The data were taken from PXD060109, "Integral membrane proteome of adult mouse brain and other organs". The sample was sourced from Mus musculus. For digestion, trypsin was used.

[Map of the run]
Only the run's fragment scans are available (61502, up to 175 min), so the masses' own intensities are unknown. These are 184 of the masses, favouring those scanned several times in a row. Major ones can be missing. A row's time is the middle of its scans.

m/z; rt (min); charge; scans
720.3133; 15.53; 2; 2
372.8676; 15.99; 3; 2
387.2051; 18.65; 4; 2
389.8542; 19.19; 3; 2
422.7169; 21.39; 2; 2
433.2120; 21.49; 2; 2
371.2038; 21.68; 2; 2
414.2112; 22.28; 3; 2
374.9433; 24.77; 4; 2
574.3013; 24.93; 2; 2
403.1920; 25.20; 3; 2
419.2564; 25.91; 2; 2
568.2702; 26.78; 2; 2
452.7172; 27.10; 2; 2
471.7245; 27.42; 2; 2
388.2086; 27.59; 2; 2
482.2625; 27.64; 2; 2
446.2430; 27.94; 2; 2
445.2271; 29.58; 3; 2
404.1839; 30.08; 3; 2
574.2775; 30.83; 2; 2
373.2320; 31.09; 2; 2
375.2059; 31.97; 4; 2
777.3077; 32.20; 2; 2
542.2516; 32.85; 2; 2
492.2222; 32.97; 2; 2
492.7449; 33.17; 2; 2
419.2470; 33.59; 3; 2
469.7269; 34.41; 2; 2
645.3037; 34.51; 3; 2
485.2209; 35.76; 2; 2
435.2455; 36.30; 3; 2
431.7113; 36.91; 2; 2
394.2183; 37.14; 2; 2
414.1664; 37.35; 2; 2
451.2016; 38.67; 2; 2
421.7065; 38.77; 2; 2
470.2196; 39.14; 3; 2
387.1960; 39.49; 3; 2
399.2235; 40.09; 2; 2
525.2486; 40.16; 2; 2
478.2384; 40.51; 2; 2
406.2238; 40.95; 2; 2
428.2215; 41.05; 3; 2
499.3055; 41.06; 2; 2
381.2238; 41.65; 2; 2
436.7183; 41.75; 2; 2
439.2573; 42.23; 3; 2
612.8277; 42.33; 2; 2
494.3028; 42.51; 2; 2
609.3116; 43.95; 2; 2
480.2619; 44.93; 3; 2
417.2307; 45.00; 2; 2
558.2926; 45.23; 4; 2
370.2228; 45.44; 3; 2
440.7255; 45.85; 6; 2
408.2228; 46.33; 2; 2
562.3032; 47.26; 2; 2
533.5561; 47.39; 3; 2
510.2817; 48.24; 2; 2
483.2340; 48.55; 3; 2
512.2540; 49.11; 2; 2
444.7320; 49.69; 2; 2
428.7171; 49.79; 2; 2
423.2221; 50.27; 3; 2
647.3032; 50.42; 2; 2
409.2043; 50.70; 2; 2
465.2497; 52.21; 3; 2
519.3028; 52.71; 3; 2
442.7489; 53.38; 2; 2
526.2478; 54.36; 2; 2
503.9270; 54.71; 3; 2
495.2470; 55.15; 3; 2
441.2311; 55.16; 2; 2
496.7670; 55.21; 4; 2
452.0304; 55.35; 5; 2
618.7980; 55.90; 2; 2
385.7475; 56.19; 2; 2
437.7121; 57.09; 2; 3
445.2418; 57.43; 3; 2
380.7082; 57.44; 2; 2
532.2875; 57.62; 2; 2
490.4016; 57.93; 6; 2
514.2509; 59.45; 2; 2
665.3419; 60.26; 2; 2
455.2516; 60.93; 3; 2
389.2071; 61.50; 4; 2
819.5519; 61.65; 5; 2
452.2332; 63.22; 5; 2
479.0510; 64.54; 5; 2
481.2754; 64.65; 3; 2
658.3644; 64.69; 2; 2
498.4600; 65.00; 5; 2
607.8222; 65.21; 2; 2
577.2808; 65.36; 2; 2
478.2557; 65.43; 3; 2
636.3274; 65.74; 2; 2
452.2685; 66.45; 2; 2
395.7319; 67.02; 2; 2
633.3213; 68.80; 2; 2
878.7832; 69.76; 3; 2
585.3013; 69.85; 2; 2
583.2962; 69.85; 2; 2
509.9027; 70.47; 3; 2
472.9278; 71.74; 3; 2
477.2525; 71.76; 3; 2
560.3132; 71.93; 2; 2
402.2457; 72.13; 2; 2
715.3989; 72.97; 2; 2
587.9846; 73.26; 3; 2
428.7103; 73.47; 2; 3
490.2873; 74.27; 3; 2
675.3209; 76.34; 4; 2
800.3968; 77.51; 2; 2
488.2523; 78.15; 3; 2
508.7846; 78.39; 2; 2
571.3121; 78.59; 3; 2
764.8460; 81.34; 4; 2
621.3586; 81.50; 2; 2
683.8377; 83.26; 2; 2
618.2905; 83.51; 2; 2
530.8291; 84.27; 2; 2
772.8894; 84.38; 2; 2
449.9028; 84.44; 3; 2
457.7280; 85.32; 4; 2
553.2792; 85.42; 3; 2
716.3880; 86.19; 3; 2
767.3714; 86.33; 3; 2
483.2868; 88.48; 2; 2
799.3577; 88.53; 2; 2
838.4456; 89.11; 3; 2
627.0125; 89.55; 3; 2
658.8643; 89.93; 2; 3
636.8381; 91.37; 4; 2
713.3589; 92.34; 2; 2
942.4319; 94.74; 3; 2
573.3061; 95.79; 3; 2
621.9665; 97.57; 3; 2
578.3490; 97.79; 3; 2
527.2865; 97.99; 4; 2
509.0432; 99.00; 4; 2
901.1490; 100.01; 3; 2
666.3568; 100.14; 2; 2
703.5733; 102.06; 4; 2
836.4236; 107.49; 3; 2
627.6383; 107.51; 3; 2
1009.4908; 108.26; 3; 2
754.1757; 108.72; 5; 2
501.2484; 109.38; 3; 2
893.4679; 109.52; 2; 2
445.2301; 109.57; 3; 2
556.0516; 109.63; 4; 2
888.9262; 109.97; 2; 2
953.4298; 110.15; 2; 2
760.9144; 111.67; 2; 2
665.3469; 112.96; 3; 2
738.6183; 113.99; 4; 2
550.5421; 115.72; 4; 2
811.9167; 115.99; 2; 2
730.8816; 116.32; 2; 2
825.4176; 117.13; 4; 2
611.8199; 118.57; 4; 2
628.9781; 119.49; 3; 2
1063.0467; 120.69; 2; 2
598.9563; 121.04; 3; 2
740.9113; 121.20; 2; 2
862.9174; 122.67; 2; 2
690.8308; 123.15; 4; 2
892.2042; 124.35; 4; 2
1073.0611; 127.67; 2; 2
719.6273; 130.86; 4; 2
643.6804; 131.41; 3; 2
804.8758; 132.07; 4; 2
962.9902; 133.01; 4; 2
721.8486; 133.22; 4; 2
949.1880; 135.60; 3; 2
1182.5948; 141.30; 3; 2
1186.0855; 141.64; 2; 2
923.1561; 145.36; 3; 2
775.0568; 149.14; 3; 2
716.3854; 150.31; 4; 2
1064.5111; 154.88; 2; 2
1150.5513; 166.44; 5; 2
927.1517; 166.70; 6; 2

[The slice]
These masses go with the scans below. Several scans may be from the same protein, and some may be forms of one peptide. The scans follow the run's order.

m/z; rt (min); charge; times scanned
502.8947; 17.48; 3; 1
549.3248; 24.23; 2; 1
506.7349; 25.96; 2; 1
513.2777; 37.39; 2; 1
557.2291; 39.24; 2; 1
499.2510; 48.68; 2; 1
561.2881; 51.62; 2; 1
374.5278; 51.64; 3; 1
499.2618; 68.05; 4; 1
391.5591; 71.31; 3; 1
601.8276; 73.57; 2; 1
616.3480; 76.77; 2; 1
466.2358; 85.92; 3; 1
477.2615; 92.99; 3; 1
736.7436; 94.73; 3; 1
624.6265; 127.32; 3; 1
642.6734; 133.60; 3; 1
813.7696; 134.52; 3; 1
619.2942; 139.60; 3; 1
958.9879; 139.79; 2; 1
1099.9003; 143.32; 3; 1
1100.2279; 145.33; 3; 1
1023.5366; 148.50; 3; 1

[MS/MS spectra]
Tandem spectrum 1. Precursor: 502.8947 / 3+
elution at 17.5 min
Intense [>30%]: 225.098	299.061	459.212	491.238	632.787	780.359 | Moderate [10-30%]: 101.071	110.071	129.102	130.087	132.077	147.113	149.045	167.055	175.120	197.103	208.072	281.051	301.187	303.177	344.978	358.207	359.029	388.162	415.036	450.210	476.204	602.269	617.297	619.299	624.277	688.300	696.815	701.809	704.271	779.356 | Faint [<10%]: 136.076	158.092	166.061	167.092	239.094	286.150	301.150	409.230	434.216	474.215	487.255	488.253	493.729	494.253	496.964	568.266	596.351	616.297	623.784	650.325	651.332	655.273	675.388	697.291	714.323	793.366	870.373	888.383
Fragment annotation: 175.120 y1 +R, 303.177 y2 +Q, 434.216 y3 +M, 491.238 y4 +G, 619.299 y5 +Q, 793.366 y7 +SS, 568.266 y10^2 +RGE, 632.787 y11^2 +E, 696.815 y12^2 +Q, 714.323 b6, 888.383 b8 +SS, 158.092 y1-17, 286.150 y2-17, 474.215 y4-17, 602.269 y5-17, 623.784 y11-18^2, 624.277 y11-17^2, 688.300 y12-17^2, 225.098 b2-18, 697.291 b6-17, 870.373 b8-18, 101.071 immonium Q
Top hit: NQERGESSQGMQR
Estimated confidence: firm
Could also be: n/a
Protein: OX-2 membrane glycoprotein (Cd200, O54901)
Another precursor seems to contribute: SHYEEGPGK (2+), giving 147.113 y1, 301.187 y3, 358.207 y4, 388.162 b3, 616.297 y6, 779.356 y7

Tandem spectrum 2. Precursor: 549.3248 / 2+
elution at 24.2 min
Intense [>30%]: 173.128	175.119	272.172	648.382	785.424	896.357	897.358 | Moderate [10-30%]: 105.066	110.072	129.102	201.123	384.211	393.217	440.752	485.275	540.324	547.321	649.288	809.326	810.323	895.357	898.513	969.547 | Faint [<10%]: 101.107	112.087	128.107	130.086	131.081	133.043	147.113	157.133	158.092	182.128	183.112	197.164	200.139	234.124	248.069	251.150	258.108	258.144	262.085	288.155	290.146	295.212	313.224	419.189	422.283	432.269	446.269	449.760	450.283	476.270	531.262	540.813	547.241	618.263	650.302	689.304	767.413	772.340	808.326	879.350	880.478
Fragment annotation: 175.119 y1 +R, 446.269 y4 +ASL, 547.321 y5 +T, 785.424 y7 +HT, 393.217 y7^2, 898.513 y8 +L, 449.760 y8^2, 969.547 y9 +A, 485.275 y9^2, 200.139 b2 +KA, 313.224 b3 +L, 450.283 b4 +H, 158.092 y1-17, 767.413 y7-18, 384.211 y7-18^2, 440.752 y8-18^2, 476.270 y9-18^2, 182.128 b2-18, 183.112 b2-17, 295.212 b3-18, 432.269 b4-18, 101.107 a1, 540.324 precursor-18^2, 540.813 precursor-17^2, 110.072 immonium H, 112.087 immonium R-17
Top hit: KALHTTASLR
Estimated confidence: firm
Could also be: n/a
Protein: OX-2 membrane glycoprotein (Cd200, O54901)
Another precursor seems to contribute: SLSC[Carbamidomethyl]TQEDR (2+), giving 201.123 b2, 288.155 b3, 290.146 y2, 419.189 y3, 808.326 y6, 895.357 y7

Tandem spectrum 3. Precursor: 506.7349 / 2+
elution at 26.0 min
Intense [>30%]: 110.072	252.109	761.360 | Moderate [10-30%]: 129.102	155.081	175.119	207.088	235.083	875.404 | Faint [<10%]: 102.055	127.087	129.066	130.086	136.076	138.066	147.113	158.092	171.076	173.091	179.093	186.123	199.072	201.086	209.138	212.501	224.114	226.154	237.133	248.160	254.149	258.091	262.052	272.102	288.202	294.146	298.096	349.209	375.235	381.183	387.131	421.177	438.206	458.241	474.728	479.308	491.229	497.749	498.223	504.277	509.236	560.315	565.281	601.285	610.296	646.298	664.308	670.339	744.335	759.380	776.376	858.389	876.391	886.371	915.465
Fragment annotation: 175.119 y1 +R, 288.202 y2 +L, 375.235 y3 +S, 504.277 y4 +E, 664.308 y5 +C[Carbamidomethyl], 761.360 y6 +P, 381.183 y6^2, 875.404 y7 +N, 438.206 y7^2, 252.109 b2 +HN, 158.092 y1-17, 646.298 y5-18, 744.335 y6-17, 235.083 b2-17, 224.114 a2, 498.223 precursor-17^2, 258.091 int(PC[Carbamidomethyl]), 387.131 int(PC[Carbamidomethyl]E), 102.055 immonium E, 110.072 immonium H
Top hit: HNPC[Carbamidomethyl]ESLR
Estimated confidence: firm
Could also be: n/a
Protein: Acid-sensing ion channel 1 (Asic1, Q6NXK8)

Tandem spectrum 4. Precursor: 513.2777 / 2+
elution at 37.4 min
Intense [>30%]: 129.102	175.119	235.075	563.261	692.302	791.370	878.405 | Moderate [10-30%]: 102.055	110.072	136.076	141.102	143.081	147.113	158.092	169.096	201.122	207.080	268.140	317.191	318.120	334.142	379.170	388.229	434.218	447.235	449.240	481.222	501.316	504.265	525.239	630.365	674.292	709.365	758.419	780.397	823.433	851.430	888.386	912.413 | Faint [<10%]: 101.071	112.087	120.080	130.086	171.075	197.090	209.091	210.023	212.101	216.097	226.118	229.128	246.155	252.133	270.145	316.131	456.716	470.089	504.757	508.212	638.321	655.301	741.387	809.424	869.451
Fragment annotation: 175.119 y1 +R, 246.155 y2 +A, 317.191 y3 +A, 388.229 y4 +A, 501.316 y5 +I, 630.365 y6 +E, 758.419 y7 +Q, 268.140 b2 +[Gln->pyro-Glu]-QR, 525.239 b4 +QE, 638.321 b5 +I, 709.365 b6 +A, 780.397 b7 +A, 851.430 b8 +A, 158.092 y1-17, 229.128 y2-17, 741.387 y7-17, 449.240 y8-17^2, 379.170 b3-17, 508.212 b4-17, 504.265 precursor-18^2, 504.757 precursor-17^2, 101.071 immonium Q, 102.055 immonium E, 112.087 immonium R-17
Top hit: [Gln->pyro-Glu]-QRQEIAAAR
Estimated confidence: firm
Could also be: n/a
Protein: Junctophilin-4 (Jph4, Q80WT0)

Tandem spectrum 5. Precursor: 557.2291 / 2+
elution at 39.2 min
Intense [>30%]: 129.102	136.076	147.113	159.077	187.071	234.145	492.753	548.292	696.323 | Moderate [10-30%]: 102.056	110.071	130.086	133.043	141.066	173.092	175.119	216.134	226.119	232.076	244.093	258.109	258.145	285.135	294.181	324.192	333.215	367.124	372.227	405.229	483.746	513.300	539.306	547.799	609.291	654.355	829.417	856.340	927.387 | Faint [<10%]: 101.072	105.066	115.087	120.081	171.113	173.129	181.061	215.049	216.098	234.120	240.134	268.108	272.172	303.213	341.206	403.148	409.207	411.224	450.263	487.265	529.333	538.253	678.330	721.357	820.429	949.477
Fragment annotation: 147.113 y1 +K, 294.181 y2 +F, 409.207 y3 +D, 538.253 y4 +E, 609.291 y5 +A, 696.323 y6 +S, 856.340 y7 +C[Carbamidomethyl], 927.387 y8 +A, 187.071 b2 +GE, 258.109 b3 +A, 129.102 y1-18, 130.086 y1-17, 159.077 a2, 403.148 int(SAED), 102.056 immonium E, 120.081 immonium F, 133.043 immonium C(cam)
Top hit: GEAC[Carbamidomethyl]SAEDFK
Estimated confidence: firm
Could also be: n/a
Protein: Acid-sensing ion channel 1 (Asic1, Q6NXK8)

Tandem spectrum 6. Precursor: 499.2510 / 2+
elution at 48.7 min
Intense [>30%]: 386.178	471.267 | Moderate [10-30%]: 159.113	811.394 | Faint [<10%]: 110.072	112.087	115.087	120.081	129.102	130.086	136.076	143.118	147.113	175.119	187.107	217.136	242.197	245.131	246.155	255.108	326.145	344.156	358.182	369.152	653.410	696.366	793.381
Fragment annotation: 175.119 y1 +R, 696.366 y6, 811.394 y7 +D, 187.107 b2 +SV, 793.381 y7-18, 159.113 a2, 112.087 immonium R-17, 136.076 immonium Y
Top hit: SVDGSYTIR
Estimated confidence: good
Could also be: n/a
Protein: Vascular cell adhesion protein 1 (Vcam1, P29533)

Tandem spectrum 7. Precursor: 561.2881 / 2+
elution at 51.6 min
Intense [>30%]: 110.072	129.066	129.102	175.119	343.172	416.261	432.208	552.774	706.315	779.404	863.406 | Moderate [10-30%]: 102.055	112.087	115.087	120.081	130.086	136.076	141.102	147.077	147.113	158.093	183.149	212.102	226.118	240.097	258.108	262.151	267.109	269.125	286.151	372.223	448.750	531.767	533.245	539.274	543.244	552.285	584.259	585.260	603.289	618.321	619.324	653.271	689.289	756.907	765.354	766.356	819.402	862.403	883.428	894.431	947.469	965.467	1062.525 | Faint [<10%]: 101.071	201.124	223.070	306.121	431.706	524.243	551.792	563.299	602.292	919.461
Fragment annotation: 175.119 y1 +R, 416.261 y3 +LQ, 779.404 y6 +TFD, 894.431 y7 +D, 965.467 y8 +A, 343.172 b3 +RAD, 706.315 b6 +TFD, 819.402 b7 +L, 158.093 y1-17, 286.151 y2-17, 689.289 b6-17, 552.285 precursor-18^2, 552.774 precursor-17^2, 101.071 immonium Q, 112.087 immonium R-17, 120.081 immonium F
Top hit: RADTFDLQR
Estimated confidence: firm
Could also be: n/a
Protein: Dolichyl-diphosphooligosaccharide--protein glycosyltransferase subunit TUSC3 (Tusc3, Q8BTV1)

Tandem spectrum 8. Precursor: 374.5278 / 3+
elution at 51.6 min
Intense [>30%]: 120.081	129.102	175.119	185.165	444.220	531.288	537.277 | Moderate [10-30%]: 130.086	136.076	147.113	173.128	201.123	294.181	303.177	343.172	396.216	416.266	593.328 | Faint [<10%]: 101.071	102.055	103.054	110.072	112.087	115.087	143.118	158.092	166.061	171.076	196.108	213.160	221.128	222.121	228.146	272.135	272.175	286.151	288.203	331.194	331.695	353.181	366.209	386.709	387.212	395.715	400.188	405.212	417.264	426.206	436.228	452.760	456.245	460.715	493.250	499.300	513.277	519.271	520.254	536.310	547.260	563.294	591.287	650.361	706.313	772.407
Same neutral mass as scan 7, at another charge and at about the same time. Shared peaks include that scan's b3, b6, y1 and y3.
Fragment annotation: 175.119 y1 +R, 303.177 y2 +Q, 416.266 y3 +L, 531.288 y4 +D, 228.146 b2 +RA, 343.172 b3 +D, 444.220 b4 +T, 591.287 b5 +F, 706.313 b6 +D, 158.092 y1-17, 286.151 y2-17, 513.277 y4-18, 426.206 b4-18, 563.294 a5, 101.071 immonium Q, 112.087 immonium R-17, 120.081 immonium F
Top hit: RADTFDLQR
Estimated confidence: firm
Could also be: n/a
Protein: Dolichyl-diphosphooligosaccharide--protein glycosyltransferase subunit TUSC3 (Tusc3, Q8BTV1)

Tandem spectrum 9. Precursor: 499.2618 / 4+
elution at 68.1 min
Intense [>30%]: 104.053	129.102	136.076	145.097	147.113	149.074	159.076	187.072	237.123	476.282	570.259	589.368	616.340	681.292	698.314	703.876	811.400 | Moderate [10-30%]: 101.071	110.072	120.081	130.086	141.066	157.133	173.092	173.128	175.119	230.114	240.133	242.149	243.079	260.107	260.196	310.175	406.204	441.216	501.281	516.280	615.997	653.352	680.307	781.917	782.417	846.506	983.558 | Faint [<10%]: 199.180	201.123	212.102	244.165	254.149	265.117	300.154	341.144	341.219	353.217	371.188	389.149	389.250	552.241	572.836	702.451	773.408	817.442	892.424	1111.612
Fragment annotation: 175.119 y1 +R, 389.250 y3 +TL, 476.282 y4 +S, 589.368 y5 +L, 702.451 y6 +I, 846.506 y8 +GS, 983.558 y9 +H, 1111.612 y10 +Q, 653.352 y12^2 +GH, 703.876 y13^2 +T, 781.917 y15^2 +GV, 817.442 y16^2 +A, 260.107 b2 +MQ, 616.340 y11-17^2, 773.408 y15-17^2, 243.079 b2-17, 212.102 int(TAG-18), 230.114 int(TAG), 101.071 immonium Q, 104.053 immonium M, 110.072 immonium H, 782.417 y15^2 isotope
Top hit: MQTAGVTGHQHGSILSTLR
Estimated confidence: firm
Could also be: n/a
Protein: Mitochondrial coenzyme A transporter SLC25A42 (Slc25a42, Q8R0Y8)

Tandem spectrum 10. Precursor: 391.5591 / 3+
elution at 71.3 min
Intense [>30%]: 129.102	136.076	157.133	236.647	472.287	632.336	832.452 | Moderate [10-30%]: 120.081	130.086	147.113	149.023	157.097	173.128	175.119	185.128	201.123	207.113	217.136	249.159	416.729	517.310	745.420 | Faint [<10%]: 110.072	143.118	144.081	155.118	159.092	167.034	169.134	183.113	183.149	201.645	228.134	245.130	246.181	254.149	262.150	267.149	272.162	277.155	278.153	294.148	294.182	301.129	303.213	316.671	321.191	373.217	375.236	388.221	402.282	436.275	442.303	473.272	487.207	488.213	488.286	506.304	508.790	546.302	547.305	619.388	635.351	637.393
Fragment annotation: 175.119 y1 +R, 303.213 y2 +K, 402.282 y3 +V, 201.645 y3^2, 517.310 y4 +D, 632.336 y5 +D, 316.671 y5^2, 745.420 y6 +L, 373.217 y6^2, 832.452 y7 +S, 416.729 y7^2, 473.272 y8^2 +L, 508.790 y9^2 +A, 157.097 b2 +GV, 228.134 b3 +A, 129.102 a2, 254.149 int(ALS-18), 272.162 int(ALS)
Top hit: GVALSLDDVKR
Estimated confidence: firm
Could also be: n/a
Protein: Acid-sensing ion channel 1 (Asic1, Q6NXK8)

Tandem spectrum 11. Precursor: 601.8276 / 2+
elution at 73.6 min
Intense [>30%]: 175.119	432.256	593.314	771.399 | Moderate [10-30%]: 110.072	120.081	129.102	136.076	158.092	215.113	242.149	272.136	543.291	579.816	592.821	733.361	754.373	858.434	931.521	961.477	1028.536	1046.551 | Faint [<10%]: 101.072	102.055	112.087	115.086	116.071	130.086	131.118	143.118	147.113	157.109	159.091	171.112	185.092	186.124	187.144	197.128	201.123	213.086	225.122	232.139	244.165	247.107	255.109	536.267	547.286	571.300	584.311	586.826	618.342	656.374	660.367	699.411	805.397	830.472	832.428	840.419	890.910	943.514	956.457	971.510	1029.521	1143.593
Fragment annotation: 175.119 y1 +R, 232.139 y2 +G, 432.256 y4 +SL, 771.399 b7, 858.434 b8 +S, 971.510 b9 +L, 1028.536 b10 +G, 157.109 y1-18, 158.092 y1-17, 215.113 y2-17, 225.122 b2-18, 754.373 b7-17, 840.419 b8-18, 102.055 a1, 943.514 a9, 592.821 precursor-18^2, 593.314 precursor-17^2, 143.118 int(LG-28), 171.112 int(LG), 201.123 int(TV), 112.087 immonium R-17
Top hit: ELDTVRGSLGR
Estimated confidence: good
Could also be: n/a
Protein: FYVE and coiled-coil domain-containing protein 1 (Fyco1, Q8VDC1)

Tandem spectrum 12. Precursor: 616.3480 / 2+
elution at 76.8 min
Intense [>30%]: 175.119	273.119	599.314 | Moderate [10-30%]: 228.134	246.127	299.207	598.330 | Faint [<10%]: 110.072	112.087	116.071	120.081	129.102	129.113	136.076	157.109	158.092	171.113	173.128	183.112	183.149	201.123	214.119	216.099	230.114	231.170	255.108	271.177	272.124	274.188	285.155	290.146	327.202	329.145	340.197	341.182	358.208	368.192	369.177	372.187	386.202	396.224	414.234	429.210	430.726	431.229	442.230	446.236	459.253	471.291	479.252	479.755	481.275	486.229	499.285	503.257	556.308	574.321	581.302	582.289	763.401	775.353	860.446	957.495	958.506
Fragment annotation: nothing assigned
Top hit: no peptide assigned

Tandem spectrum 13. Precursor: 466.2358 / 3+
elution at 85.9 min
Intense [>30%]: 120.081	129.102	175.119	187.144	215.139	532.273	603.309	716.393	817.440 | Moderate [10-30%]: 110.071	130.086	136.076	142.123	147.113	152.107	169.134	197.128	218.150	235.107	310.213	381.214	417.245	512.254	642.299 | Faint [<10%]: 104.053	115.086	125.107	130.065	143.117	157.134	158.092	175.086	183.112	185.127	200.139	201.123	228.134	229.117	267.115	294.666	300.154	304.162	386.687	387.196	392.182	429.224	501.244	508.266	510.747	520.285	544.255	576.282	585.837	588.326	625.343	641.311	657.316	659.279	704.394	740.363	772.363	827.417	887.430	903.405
Fragment annotation: 147.113 y1 +K, 218.150 y2 +A, 381.214 y3 +Y, 512.254 y4 +M, 625.343 y5 +L, 740.363 y6 +D, 887.430 y7 +F, 508.266 y8^2 +K, 642.299 y10^2 +DH[Oxidation], 229.117 b2 +LD, 772.363 b6, 386.687 b6^2, 129.102 y1-18, 130.086 y1-17, 200.139 y2-18, 576.282 y9-17^2, 201.123 a2, 429.224 int(H[Oxidation]KF), 104.053 immonium M, 110.071 immonium H, 120.081 immonium F, 136.076 immonium Y
Top hit: LDH[Oxidation]KFDLMYAK
Estimated confidence: good
Could also be: n/a
Protein: Tubulin alpha-1B chain (Tuba1b, P05213) (or a close relative)

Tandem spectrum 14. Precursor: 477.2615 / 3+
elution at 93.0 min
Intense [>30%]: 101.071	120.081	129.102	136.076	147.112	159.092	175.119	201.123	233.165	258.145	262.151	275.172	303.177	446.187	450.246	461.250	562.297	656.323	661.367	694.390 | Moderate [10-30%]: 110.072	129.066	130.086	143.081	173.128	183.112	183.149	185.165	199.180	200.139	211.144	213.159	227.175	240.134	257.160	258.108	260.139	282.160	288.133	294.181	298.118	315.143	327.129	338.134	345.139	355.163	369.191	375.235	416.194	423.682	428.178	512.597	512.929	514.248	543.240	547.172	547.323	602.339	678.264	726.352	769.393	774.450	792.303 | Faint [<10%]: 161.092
Fragment annotation: 147.112 y1 +K, 275.172 y2 +Q, 461.250 y3 +W, 562.297 y4 +T, 661.367 y5 +V, 774.450 y6 +I, 446.187 b4, 543.240 b5 +P, 656.323 b6 +L, 129.102 y1-18, 130.086 y1-17, 257.160 y2-18, 258.145 y2-17, 428.178 b4-18, 161.092 a2, 327.129 int(SQE-18), 345.139 int(SQE), 355.163 int(QEP), 416.194 int(TWQ), 101.071 immonium Q, 159.092 immonium W
Top hit: TSQEPLIVTWQK
Estimated confidence: firm
Could also be: n/a
Protein: OX-2 membrane glycoprotein (Cd200, O54901)

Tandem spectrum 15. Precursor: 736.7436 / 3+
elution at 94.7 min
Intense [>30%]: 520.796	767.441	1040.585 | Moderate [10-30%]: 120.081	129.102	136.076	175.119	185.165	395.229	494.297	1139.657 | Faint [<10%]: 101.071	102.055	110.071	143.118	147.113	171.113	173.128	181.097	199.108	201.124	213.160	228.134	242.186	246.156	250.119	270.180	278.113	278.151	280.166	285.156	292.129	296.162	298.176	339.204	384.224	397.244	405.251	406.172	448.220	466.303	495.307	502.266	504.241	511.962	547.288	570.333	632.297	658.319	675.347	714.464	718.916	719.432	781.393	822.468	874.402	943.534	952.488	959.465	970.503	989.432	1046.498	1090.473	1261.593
Fragment annotation: 175.119 y1 +R, 714.464 y6, 943.534 y9 +GGD, 1040.585 y10 +P, 520.796 y10^2, 1139.657 y11 +V, 570.333 y11^2, 718.916 y14^2 +PTV, 767.441 y15^2 +P, 270.180 b3 +VGI, 384.224 b4 +N, 547.288 b5 +Y, 675.347 b6 +Q, 970.503 b9 +PPT, 822.468 y16-18^2, 658.319 b6-17, 952.488 b9-18, 129.102 a2, 242.186 a3, 143.118 int(GI-28), 171.113 int(GI), 173.128 int(TV-28), 181.097 int(PT-18), 199.108 int(PT), 201.124 int(TV), 228.134 int(IN), 250.119 int(NY-28), 278.113 int(NY), 278.151 int(PPT-18), 280.166 int(PTV-18), 285.156 int(GIN), 292.129 int(YQ), 296.162 int(PPT), 298.176 int(PTV), 395.229 int(PPTV), 397.244 int(PTVV), 406.172 int(NYQ), 448.220 int(GINY), 494.297 int(PPTVV), 101.071 immonium Q, 136.076 immonium Y
Top hit: VGINYQPPTVVPGGDLAKVQR
Estimated confidence: firm
Could also be: n/a
Protein: Tubulin alpha-1B chain (Tuba1b, P05213) (or a close relative)
Another precursor seems to contribute: LKYPLEEFTTDNQQEEAR (3+), giving 246.156 y2, 405.251 b3, 504.241 y4, 632.297 y5, 874.402 y7, 989.432 y8, 1090.473 y9

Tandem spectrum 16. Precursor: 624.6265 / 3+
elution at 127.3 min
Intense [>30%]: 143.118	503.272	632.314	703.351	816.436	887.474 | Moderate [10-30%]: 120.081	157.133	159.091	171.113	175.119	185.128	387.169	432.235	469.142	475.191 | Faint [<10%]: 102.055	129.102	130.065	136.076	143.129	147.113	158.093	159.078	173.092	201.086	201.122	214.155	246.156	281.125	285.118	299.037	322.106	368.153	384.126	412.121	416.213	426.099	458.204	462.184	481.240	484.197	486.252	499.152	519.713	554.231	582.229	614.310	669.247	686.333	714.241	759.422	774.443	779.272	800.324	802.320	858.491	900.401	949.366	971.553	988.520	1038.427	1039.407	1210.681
Fragment annotation: 175.119 y1 +R, 246.156 y2 +A, 432.235 y3 +W, 503.272 y4 +A, 632.314 y5 +E, 703.351 y6 +A, 816.436 y7 +I, 887.474 y8 +A, 988.520 y9 +T, 171.113 b2 +AV, 322.106 b3 +C[Trioxidation], 469.142 b4 +M[Oxidation], 582.229 b5 +L, 158.093 y1-17, 1038.427 b10-18, 1039.407 b10-17, 143.118 a2, 554.231 a5, 157.133 int(AI-28), 173.092 int(TA), 185.128 int(AI), 201.086 int(AE), 201.122 int(LS), 299.037 int(C[Trioxidation]M[Oxidation]), 387.169 int(EAW), 412.121 int(C[Trioxidation]M[Oxidation]L), 416.213 int(LSNT), 458.204 int(AEAW), 499.152 int(C[Trioxidation]M[Oxidation]LS), 102.055 immonium E, 159.091 immonium W
Top hit: AVC[Trioxidation]M[Oxidation]LSNTTAIAEAWAR
Estimated confidence: good
Could also be: n/a
Protein: Tubulin alpha-1B chain (Tuba1b, P05213) (or a close relative)

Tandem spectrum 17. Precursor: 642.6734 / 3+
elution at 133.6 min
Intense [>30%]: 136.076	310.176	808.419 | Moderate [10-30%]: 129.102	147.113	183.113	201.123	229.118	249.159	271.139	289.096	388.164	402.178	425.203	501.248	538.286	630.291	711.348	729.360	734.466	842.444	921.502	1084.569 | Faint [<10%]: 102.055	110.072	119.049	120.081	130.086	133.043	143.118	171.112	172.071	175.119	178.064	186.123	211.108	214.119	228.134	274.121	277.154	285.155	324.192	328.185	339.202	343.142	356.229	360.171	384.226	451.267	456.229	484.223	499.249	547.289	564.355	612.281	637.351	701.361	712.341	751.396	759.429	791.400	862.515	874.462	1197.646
Fragment annotation: 147.113 y1 +K, 310.176 y2 +Y, 425.203 y3 +D, 538.286 y4 +I, 637.351 y5 +V, 751.396 y6 +N, 808.419 y7 +G, 921.502 y8 +L, 1084.569 y9 +Y, 1197.646 y10 +L, 229.118 b2 +EV, 630.291 b5 +IC[Carbamidomethyl]Q, 729.360 b6 +V, 842.444 b7 +L, 129.102 y1-18, 130.086 y1-17, 791.400 y7-17, 211.108 b2-18, 324.192 b3-18, 484.223 b4-18, 612.281 b5-18, 711.348 b6-18, 102.055 a1, 201.123 a2, 701.361 a6, 143.118 int(LG-28), 171.112 int(LG), 172.071 int(GN), 186.123 int(NV-28), 214.119 int(NV), 228.134 int(QV), 249.159 int(LY-28), 271.139 int(GNV), 274.121 int(IC[Carbamidomethyl]), 277.154 int(LY), 285.155 int(LGN), 289.096 int(C[Carbamidomethyl]Q), 328.185 int(VID), 384.226 int(LGNV), 388.164 int(C[Carbamidomethyl]QV), 402.178 int(IC[Carbamidomethyl]Q), 501.248 int(VIC[Carbamidomethyl]Q), 133.043 immonium C(cam), 136.076 immonium Y
Top hit: EVIC[Carbamidomethyl]QVLYLGNVIDYK
Estimated confidence: firm
Could also be: n/a
Protein: OX-2 membrane glycoprotein (Cd200, O54901)

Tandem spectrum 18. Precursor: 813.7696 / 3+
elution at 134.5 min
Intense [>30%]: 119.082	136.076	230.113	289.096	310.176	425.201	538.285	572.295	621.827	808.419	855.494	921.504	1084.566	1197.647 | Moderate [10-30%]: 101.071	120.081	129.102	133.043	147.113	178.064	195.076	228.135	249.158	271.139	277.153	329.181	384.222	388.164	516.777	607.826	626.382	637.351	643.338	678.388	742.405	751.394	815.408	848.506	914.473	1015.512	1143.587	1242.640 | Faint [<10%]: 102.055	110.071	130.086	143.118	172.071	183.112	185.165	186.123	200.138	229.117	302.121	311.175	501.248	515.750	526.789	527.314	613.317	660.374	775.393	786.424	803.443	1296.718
Against scan 17, this peptide measures about 513.29 Da heavier. The peaks in common include that scan's y3, y4, y5, y6, y7, y8, y9 and y10. Shifted by that mass: scan 17's b2 to 742.405 (b7 here), b5 to 1143.587 (b10 here), b6 to 1242.640 (b11 here).
Fragment annotation: 147.113 y1 +K, 310.176 y2 +Y, 425.201 y3 +D, 538.285 y4 +I, 637.351 y5 +V, 751.394 y6 +N, 808.419 y7 +G, 921.504 y8 +L, 1084.566 y9 +Y, 1197.647 y10 +L, 1296.718 y11 +V, 230.113 b2 +TQ, 329.181 b3 +V, 643.338 b6 +GKE, 742.405 b7 +V, 855.494 b8 +I, 1015.512 b9 +C[Carbamidomethyl], 1143.587 b10 +Q, 572.295 b10^2, 1242.640 b11 +V, 621.827 b11^2, 129.102 y1-18, 130.086 y1-17, 311.175 b3-18, 613.317 b11-17^2, 172.071 int(GN), 186.123 int(GK), 200.138 int(QV-28), 228.135 int(QV), 229.117 int(EV), 249.158 int(LY-28), 271.139 int(GNV), 277.153 int(LY), 289.096 int(C[Carbamidomethyl]Q), 384.222 int(LGNV), 388.164 int(C[Carbamidomethyl]QV), 501.248 int(VIC[Carbamidomethyl]Q), 101.071 immonium Q, 102.055 immonium E, 133.043 immonium C(cam), 136.076 immonium Y
Top hit: TQVGKEVIC[Carbamidomethyl]QVLYLGNVIDYK
Estimated confidence: firm
Could also be: n/a
Protein: OX-2 membrane glycoprotein (Cd200, O54901)

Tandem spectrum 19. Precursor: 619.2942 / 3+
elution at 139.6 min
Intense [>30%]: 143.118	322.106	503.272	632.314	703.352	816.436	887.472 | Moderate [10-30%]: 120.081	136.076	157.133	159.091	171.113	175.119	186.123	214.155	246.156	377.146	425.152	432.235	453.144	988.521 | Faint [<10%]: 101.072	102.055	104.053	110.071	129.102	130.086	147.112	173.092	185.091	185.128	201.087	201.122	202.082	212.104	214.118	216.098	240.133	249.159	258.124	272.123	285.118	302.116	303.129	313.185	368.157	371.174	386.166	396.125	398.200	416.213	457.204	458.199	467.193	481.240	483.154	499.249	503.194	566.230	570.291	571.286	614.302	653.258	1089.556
Relative to scan 16, this peptide measures about 16.00 Da lighter. Shared peaks include that scan's y2, y3, y4, y5, y6, y7, y8 and y9. Moved by the same mass: scan 16's b4 to 453.144, b5 to 566.230.
Fragment annotation: 175.119 y1 +R, 246.156 y2 +A, 432.235 y3 +W, 503.272 y4 +A, 632.314 y5 +E, 703.352 y6 +A, 816.436 y7 +I, 887.472 y8 +A, 988.521 y9 +T, 171.113 b2 +AV, 322.106 b3 +C[Trioxidation], 453.144 b4 +M, 566.230 b5 +L, 653.258 b6 +S, 614.302 y5-18, 143.118 a2, 425.152 a4, 157.133 int(AI-28), 173.092 int(TA), 185.128 int(AI), 201.087 int(AE), 201.122 int(LS), 202.082 int(SN), 216.098 int(NT), 258.124 int(AW), 272.123 int(AEA), 285.118 int(SNT-18), 303.129 int(SNT), 396.125 int(C[Trioxidation]ML), 416.213 int(LSNT), 483.154 int(C[Trioxidation]MLS), 102.055 immonium E, 104.053 immonium M, 159.091 immonium W
Top hit: AVC[Trioxidation]MLSNTTAIAEAWAR
Estimated confidence: good
Could also be: n/a
Protein: Tubulin alpha-1B chain (Tuba1b, P05213) (or a close relative)

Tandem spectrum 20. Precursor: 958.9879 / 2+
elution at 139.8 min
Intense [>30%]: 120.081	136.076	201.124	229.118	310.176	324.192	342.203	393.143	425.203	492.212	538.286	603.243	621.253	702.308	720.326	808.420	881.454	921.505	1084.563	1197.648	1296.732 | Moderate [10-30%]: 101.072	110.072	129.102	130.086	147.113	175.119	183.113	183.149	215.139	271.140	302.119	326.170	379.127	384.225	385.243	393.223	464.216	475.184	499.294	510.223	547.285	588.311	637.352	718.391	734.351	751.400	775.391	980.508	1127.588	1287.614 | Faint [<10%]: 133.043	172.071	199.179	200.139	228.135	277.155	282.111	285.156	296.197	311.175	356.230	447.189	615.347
Compared with scan 17, the neutral mass is about 9.04 Da lighter. Recurring here: scan 17's y3, y4, y5, y6, y7, y8, y9 and y10. Moved by the same mass: that scan's b5 to 621.253, b6 to 720.326.
Fragment annotation: 147.113 y1 +K, 310.176 y2 +Y, 425.203 y3 +D, 538.286 y4 +I, 637.352 y5 +V, 751.400 y6 +N, 808.420 y7 +G, 921.505 y8 +L, 1084.563 y9 +Y, 1197.648 y10 +L, 1296.732 y11 +V, 229.118 b2 +EV, 342.203 b3 +I, 621.253 b5 +C[Trioxidation]Q, 720.326 b6 +V, 129.102 y1-18, 130.086 y1-17, 324.192 b3-18, 475.184 b4-18, 603.243 b5-18, 702.308 b6-18, 201.124 a2, 172.071 int(GN), 200.139 int(QV-28), 228.135 int(QV), 271.140 int(GNV), 277.155 int(LY), 285.156 int(LGN), 379.127 int(C[Trioxidation]QV), 384.225 int(LGNV), 393.143 int(IC[Trioxidation]Q), 492.212 int(VIC[Trioxidation]Q), 101.072 immonium Q, 136.076 immonium Y
Top hit: EVIC[Trioxidation]QVLYLGNVIDYK
Estimated confidence: good
Could also be: n/a
Protein: OX-2 membrane glycoprotein (Cd200, O54901)

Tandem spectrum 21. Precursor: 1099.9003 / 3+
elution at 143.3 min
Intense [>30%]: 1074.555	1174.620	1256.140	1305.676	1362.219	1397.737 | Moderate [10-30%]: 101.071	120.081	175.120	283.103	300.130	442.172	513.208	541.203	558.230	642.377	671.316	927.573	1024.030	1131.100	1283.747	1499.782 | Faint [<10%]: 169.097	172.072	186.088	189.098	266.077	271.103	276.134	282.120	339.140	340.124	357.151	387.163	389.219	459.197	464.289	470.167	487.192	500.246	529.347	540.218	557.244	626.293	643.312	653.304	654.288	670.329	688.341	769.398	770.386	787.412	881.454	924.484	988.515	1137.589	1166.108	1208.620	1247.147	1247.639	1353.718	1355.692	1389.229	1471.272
Fragment annotation: 175.120 y1 +R, 529.347 y4 +QIL, 927.573 y7 +LRE, 464.289 y7^2, 1283.747 y10 +LQD, 642.377 y10^2, 924.484 y15^2, 988.515 y16^2 +Q, 1024.030 y17^2 +A, 1074.555 y18^2 +T, 1131.100 y19^2 +I, 1174.620 y20^2 +S, 1256.140 y21^2 +Y, 1305.676 y22^2 +V, 1362.219 y23^2 +L, 1397.737 y24^2 +A, 1471.272 y25^2 +F, 1499.782 y26^2 +G, 172.072 b2 +NG, 300.130 b3 +Q, 357.151 b4 +G, 688.341 b7 +FAL, 787.412 b8 +V, 1166.108 y20-17^2, 1247.147 y21-18^2, 1247.639 y21-17^2, 1353.718 y23-17^2, 1389.229 y24-17^2, 282.120 b3-18, 283.103 b3-17, 339.140 b4-18, 340.124 b4-17, 487.192 b5-17, 557.244 b6-18, 558.230 b6-17, 670.329 b7-18, 671.316 b7-17, 769.398 b8-18, 770.386 b8-17, 186.088 int(GQ), 276.134 int(GFA), 389.219 int(GFAL), 101.071 immonium Q, 120.081 immonium F
Top hit: NGQGFALVYSITAQSTFNDLQDLREQILR
Estimated confidence: firm
Could also be: n/a
Protein: Ras-related protein Rap-1A (Rap1a, P62835) (or a close relative)

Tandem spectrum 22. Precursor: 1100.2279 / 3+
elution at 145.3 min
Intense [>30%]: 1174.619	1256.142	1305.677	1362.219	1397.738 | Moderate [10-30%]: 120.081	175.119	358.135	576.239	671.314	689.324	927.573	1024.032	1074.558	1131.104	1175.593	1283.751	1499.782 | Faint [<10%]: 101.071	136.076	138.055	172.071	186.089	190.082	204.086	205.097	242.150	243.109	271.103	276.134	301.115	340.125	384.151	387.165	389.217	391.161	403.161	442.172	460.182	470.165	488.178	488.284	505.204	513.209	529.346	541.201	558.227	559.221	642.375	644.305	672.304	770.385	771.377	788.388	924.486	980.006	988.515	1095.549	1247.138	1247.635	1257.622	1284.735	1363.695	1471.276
Compared with scan 21, the neutral mass is about 0.98 Da heavier. Recurring here: that scan's y19^2, y20^2, y21^2, y22^2, y23^2, y24^2, y25^2 and y26^2. Shifted by that mass: scan 21's b3 to 301.115, b4 to 358.135, b7 to 689.324, b8 to 788.388.
Fragment annotation: 175.119 y1 +R, 529.346 y4 +QIL, 927.573 y7 +LRE, 1283.751 y10 +LQD, 642.375 y10^2, 924.486 y15^2, 988.515 y16^2 +Q, 1024.032 y17^2 +A, 1074.558 y18^2 +T, 1131.104 y19^2 +I, 1174.619 y20^2 +S, 1256.142 y21^2 +Y, 1305.677 y22^2 +V, 1362.219 y23^2 +L, 1397.738 y24^2 +A, 1471.276 y25^2 +F, 1499.782 y26^2 +G, 301.115 b3 +N[Deamidated]GQ, 358.135 b4 +G, 505.204 b5 +F, 576.239 b6 +A, 689.324 b7 +L, 788.388 b8 +V, 980.006 y16-17^2, 1247.138 y21-18^2, 1247.635 y21-17^2, 340.125 b4-18, 488.178 b5-17, 558.227 b6-18, 559.221 b6-17, 671.314 b7-18, 672.304 b7-17, 770.385 b8-18, 771.377 b8-17, 186.089 int(GQ), 205.097 int(GF), 242.150 int(LQ), 243.109 int(GQG), 276.134 int(GFA), 389.217 int(GFAL), 101.071 immonium Q, 120.081 immonium F, 136.076 immonium Y
Top hit: N[Deamidated]GQGFALVYSITAQSTFNDLQDLREQILR
Estimated confidence: fair
Could also be: NGQ[Deamidated]GFALVYSITAQSTFNDLQDLREQILR - speculative
Protein: Ras-related protein Rap-1A (Rap1a, P62835) (or a close relative)

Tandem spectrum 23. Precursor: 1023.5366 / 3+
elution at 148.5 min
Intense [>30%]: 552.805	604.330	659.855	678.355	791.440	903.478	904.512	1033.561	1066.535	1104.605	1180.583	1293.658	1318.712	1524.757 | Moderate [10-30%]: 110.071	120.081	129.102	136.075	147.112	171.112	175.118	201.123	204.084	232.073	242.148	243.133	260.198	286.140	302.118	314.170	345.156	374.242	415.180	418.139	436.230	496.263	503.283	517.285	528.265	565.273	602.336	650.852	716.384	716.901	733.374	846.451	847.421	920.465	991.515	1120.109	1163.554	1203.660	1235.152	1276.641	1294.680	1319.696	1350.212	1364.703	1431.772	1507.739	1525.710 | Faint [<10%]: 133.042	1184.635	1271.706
Fragment annotation: 147.112 y1 +K, 260.198 y2 +L, 374.242 y3 +N, 503.283 y4 +E, 604.330 y5 +T, 733.374 y6 +E, 846.451 y7 +L, 903.478 y8 +G, 1066.535 y9 +Y, 1180.583 y10 +N, 1293.658 y11 +L, 1364.703 y12 +A, 1524.757 y13 +C[Carbamidomethyl], 171.112 b2 +IG, 436.230 b4 +HQ, 565.273 b5 +E, 678.355 b6 +L, 791.440 b7 +I, 904.512 b8 +L, 1033.561 b9 +E, 517.285 b9^2, 1104.605 b10 +A, 552.805 b10^2, 1203.660 b11 +V, 602.336 b11^2, 1318.712 b12 +D, 659.855 b12^2, 1431.772 b13 +L, 716.384 b13^2, 129.102 y1-18, 1163.554 y10-17, 1276.641 y11-17, 1507.739 y13-17, 650.852 b12-18^2, 232.073 int(C[Carbamidomethyl]A), 243.133 int(EL), 286.140 int(AVD), 314.170 int(LEA), 345.156 int(LC[Carbamidomethyl]A), 415.180 int(EAVD), 110.071 immonium H, 133.042 immonium C(cam), 136.075 immonium Y
Top hit: IGHQELILEAVDLLC[Carbamidomethyl]ALNYGLETENLK
Estimated confidence: firm
Could also be: n/a
Protein: Connector enhancer of kinase suppressor of ras 2 (Cnksr2, Q80YA9)

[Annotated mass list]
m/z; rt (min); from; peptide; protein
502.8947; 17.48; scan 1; NQERGESSQGMQR; Cd200
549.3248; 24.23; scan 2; KALHTTASLR; Cd200
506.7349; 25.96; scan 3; HNPC[Carbamidomethyl]ESLR; Asic1
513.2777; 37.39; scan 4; [Gln->pyro-Glu]-QRQEIAAAR; Jph4
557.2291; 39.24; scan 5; GEAC[Carbamidomethyl]SAEDFK; Asic1
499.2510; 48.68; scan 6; SVDGSYTIR; Vcam1
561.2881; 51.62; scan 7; RADTFDLQR; Tusc3
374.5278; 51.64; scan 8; RADTFDLQR; Tusc3
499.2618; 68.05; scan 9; MQTAGVTGHQHGSILSTLR; Slc25a42
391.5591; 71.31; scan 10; GVALSLDDVKR; Asic1
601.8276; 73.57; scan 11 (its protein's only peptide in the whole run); ELDTVRGSLGR; Fyco1 (rests on one peptide)
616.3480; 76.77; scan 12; unknown; -
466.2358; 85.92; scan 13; LDH[Oxidation]KFDLMYAK; Tuba1b (or a close relative)
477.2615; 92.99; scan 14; TSQEPLIVTWQK; Cd200
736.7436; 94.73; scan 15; VGINYQPPTVVPGGDLAKVQR; Tuba1b (or a close relative)
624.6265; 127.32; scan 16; AVC[Trioxidation]M[Oxidation]LSNTTAIAEAWAR; Tuba1b (or a close relative)
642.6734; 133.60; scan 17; EVIC[Carbamidomethyl]QVLYLGNVIDYK; Cd200
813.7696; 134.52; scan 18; TQVGKEVIC[Carbamidomethyl]QVLYLGNVIDYK; Cd200
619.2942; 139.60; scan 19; AVC[Trioxidation]MLSNTTAIAEAWAR; Tuba1b (or a close relative)
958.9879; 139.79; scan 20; EVIC[Trioxidation]QVLYLGNVIDYK; Cd200
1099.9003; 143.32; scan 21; NGQGFALVYSITAQSTFNDLQDLREQILR; Rap1a (or a close relative)
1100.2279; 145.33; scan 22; N[Deamidated]GQGFALVYSITAQSTFNDLQDLREQILR (site uncertain); Rap1a (or a close relative)
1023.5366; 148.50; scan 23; IGHQELILEAVDLLC[Carbamidomethyl]ALNYGLETENLK; Cnksr2

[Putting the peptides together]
- Scans 1, 2, 14, 17, 18 and 20: 5 peptides of OX-2 membrane glycoprotein (Cd200, O54901). These scans cover residues 41-50, 55-66, 206-226 and 264-276 of its 278 residues.
- Scans 3, 5 and 10: 3 peptides of Acid-sensing ion channel 1 (Asic1, Q6NXK8). These scans cover residues 176-185 and 481-499 of its 526 residues.
- Scans 13, 15, 16 and 19: 3 peptides of Tubulin alpha-1B chain (Tuba1b, P05213). These scans cover residues 353-401 of its 451 residues. Each could also come from a close relative.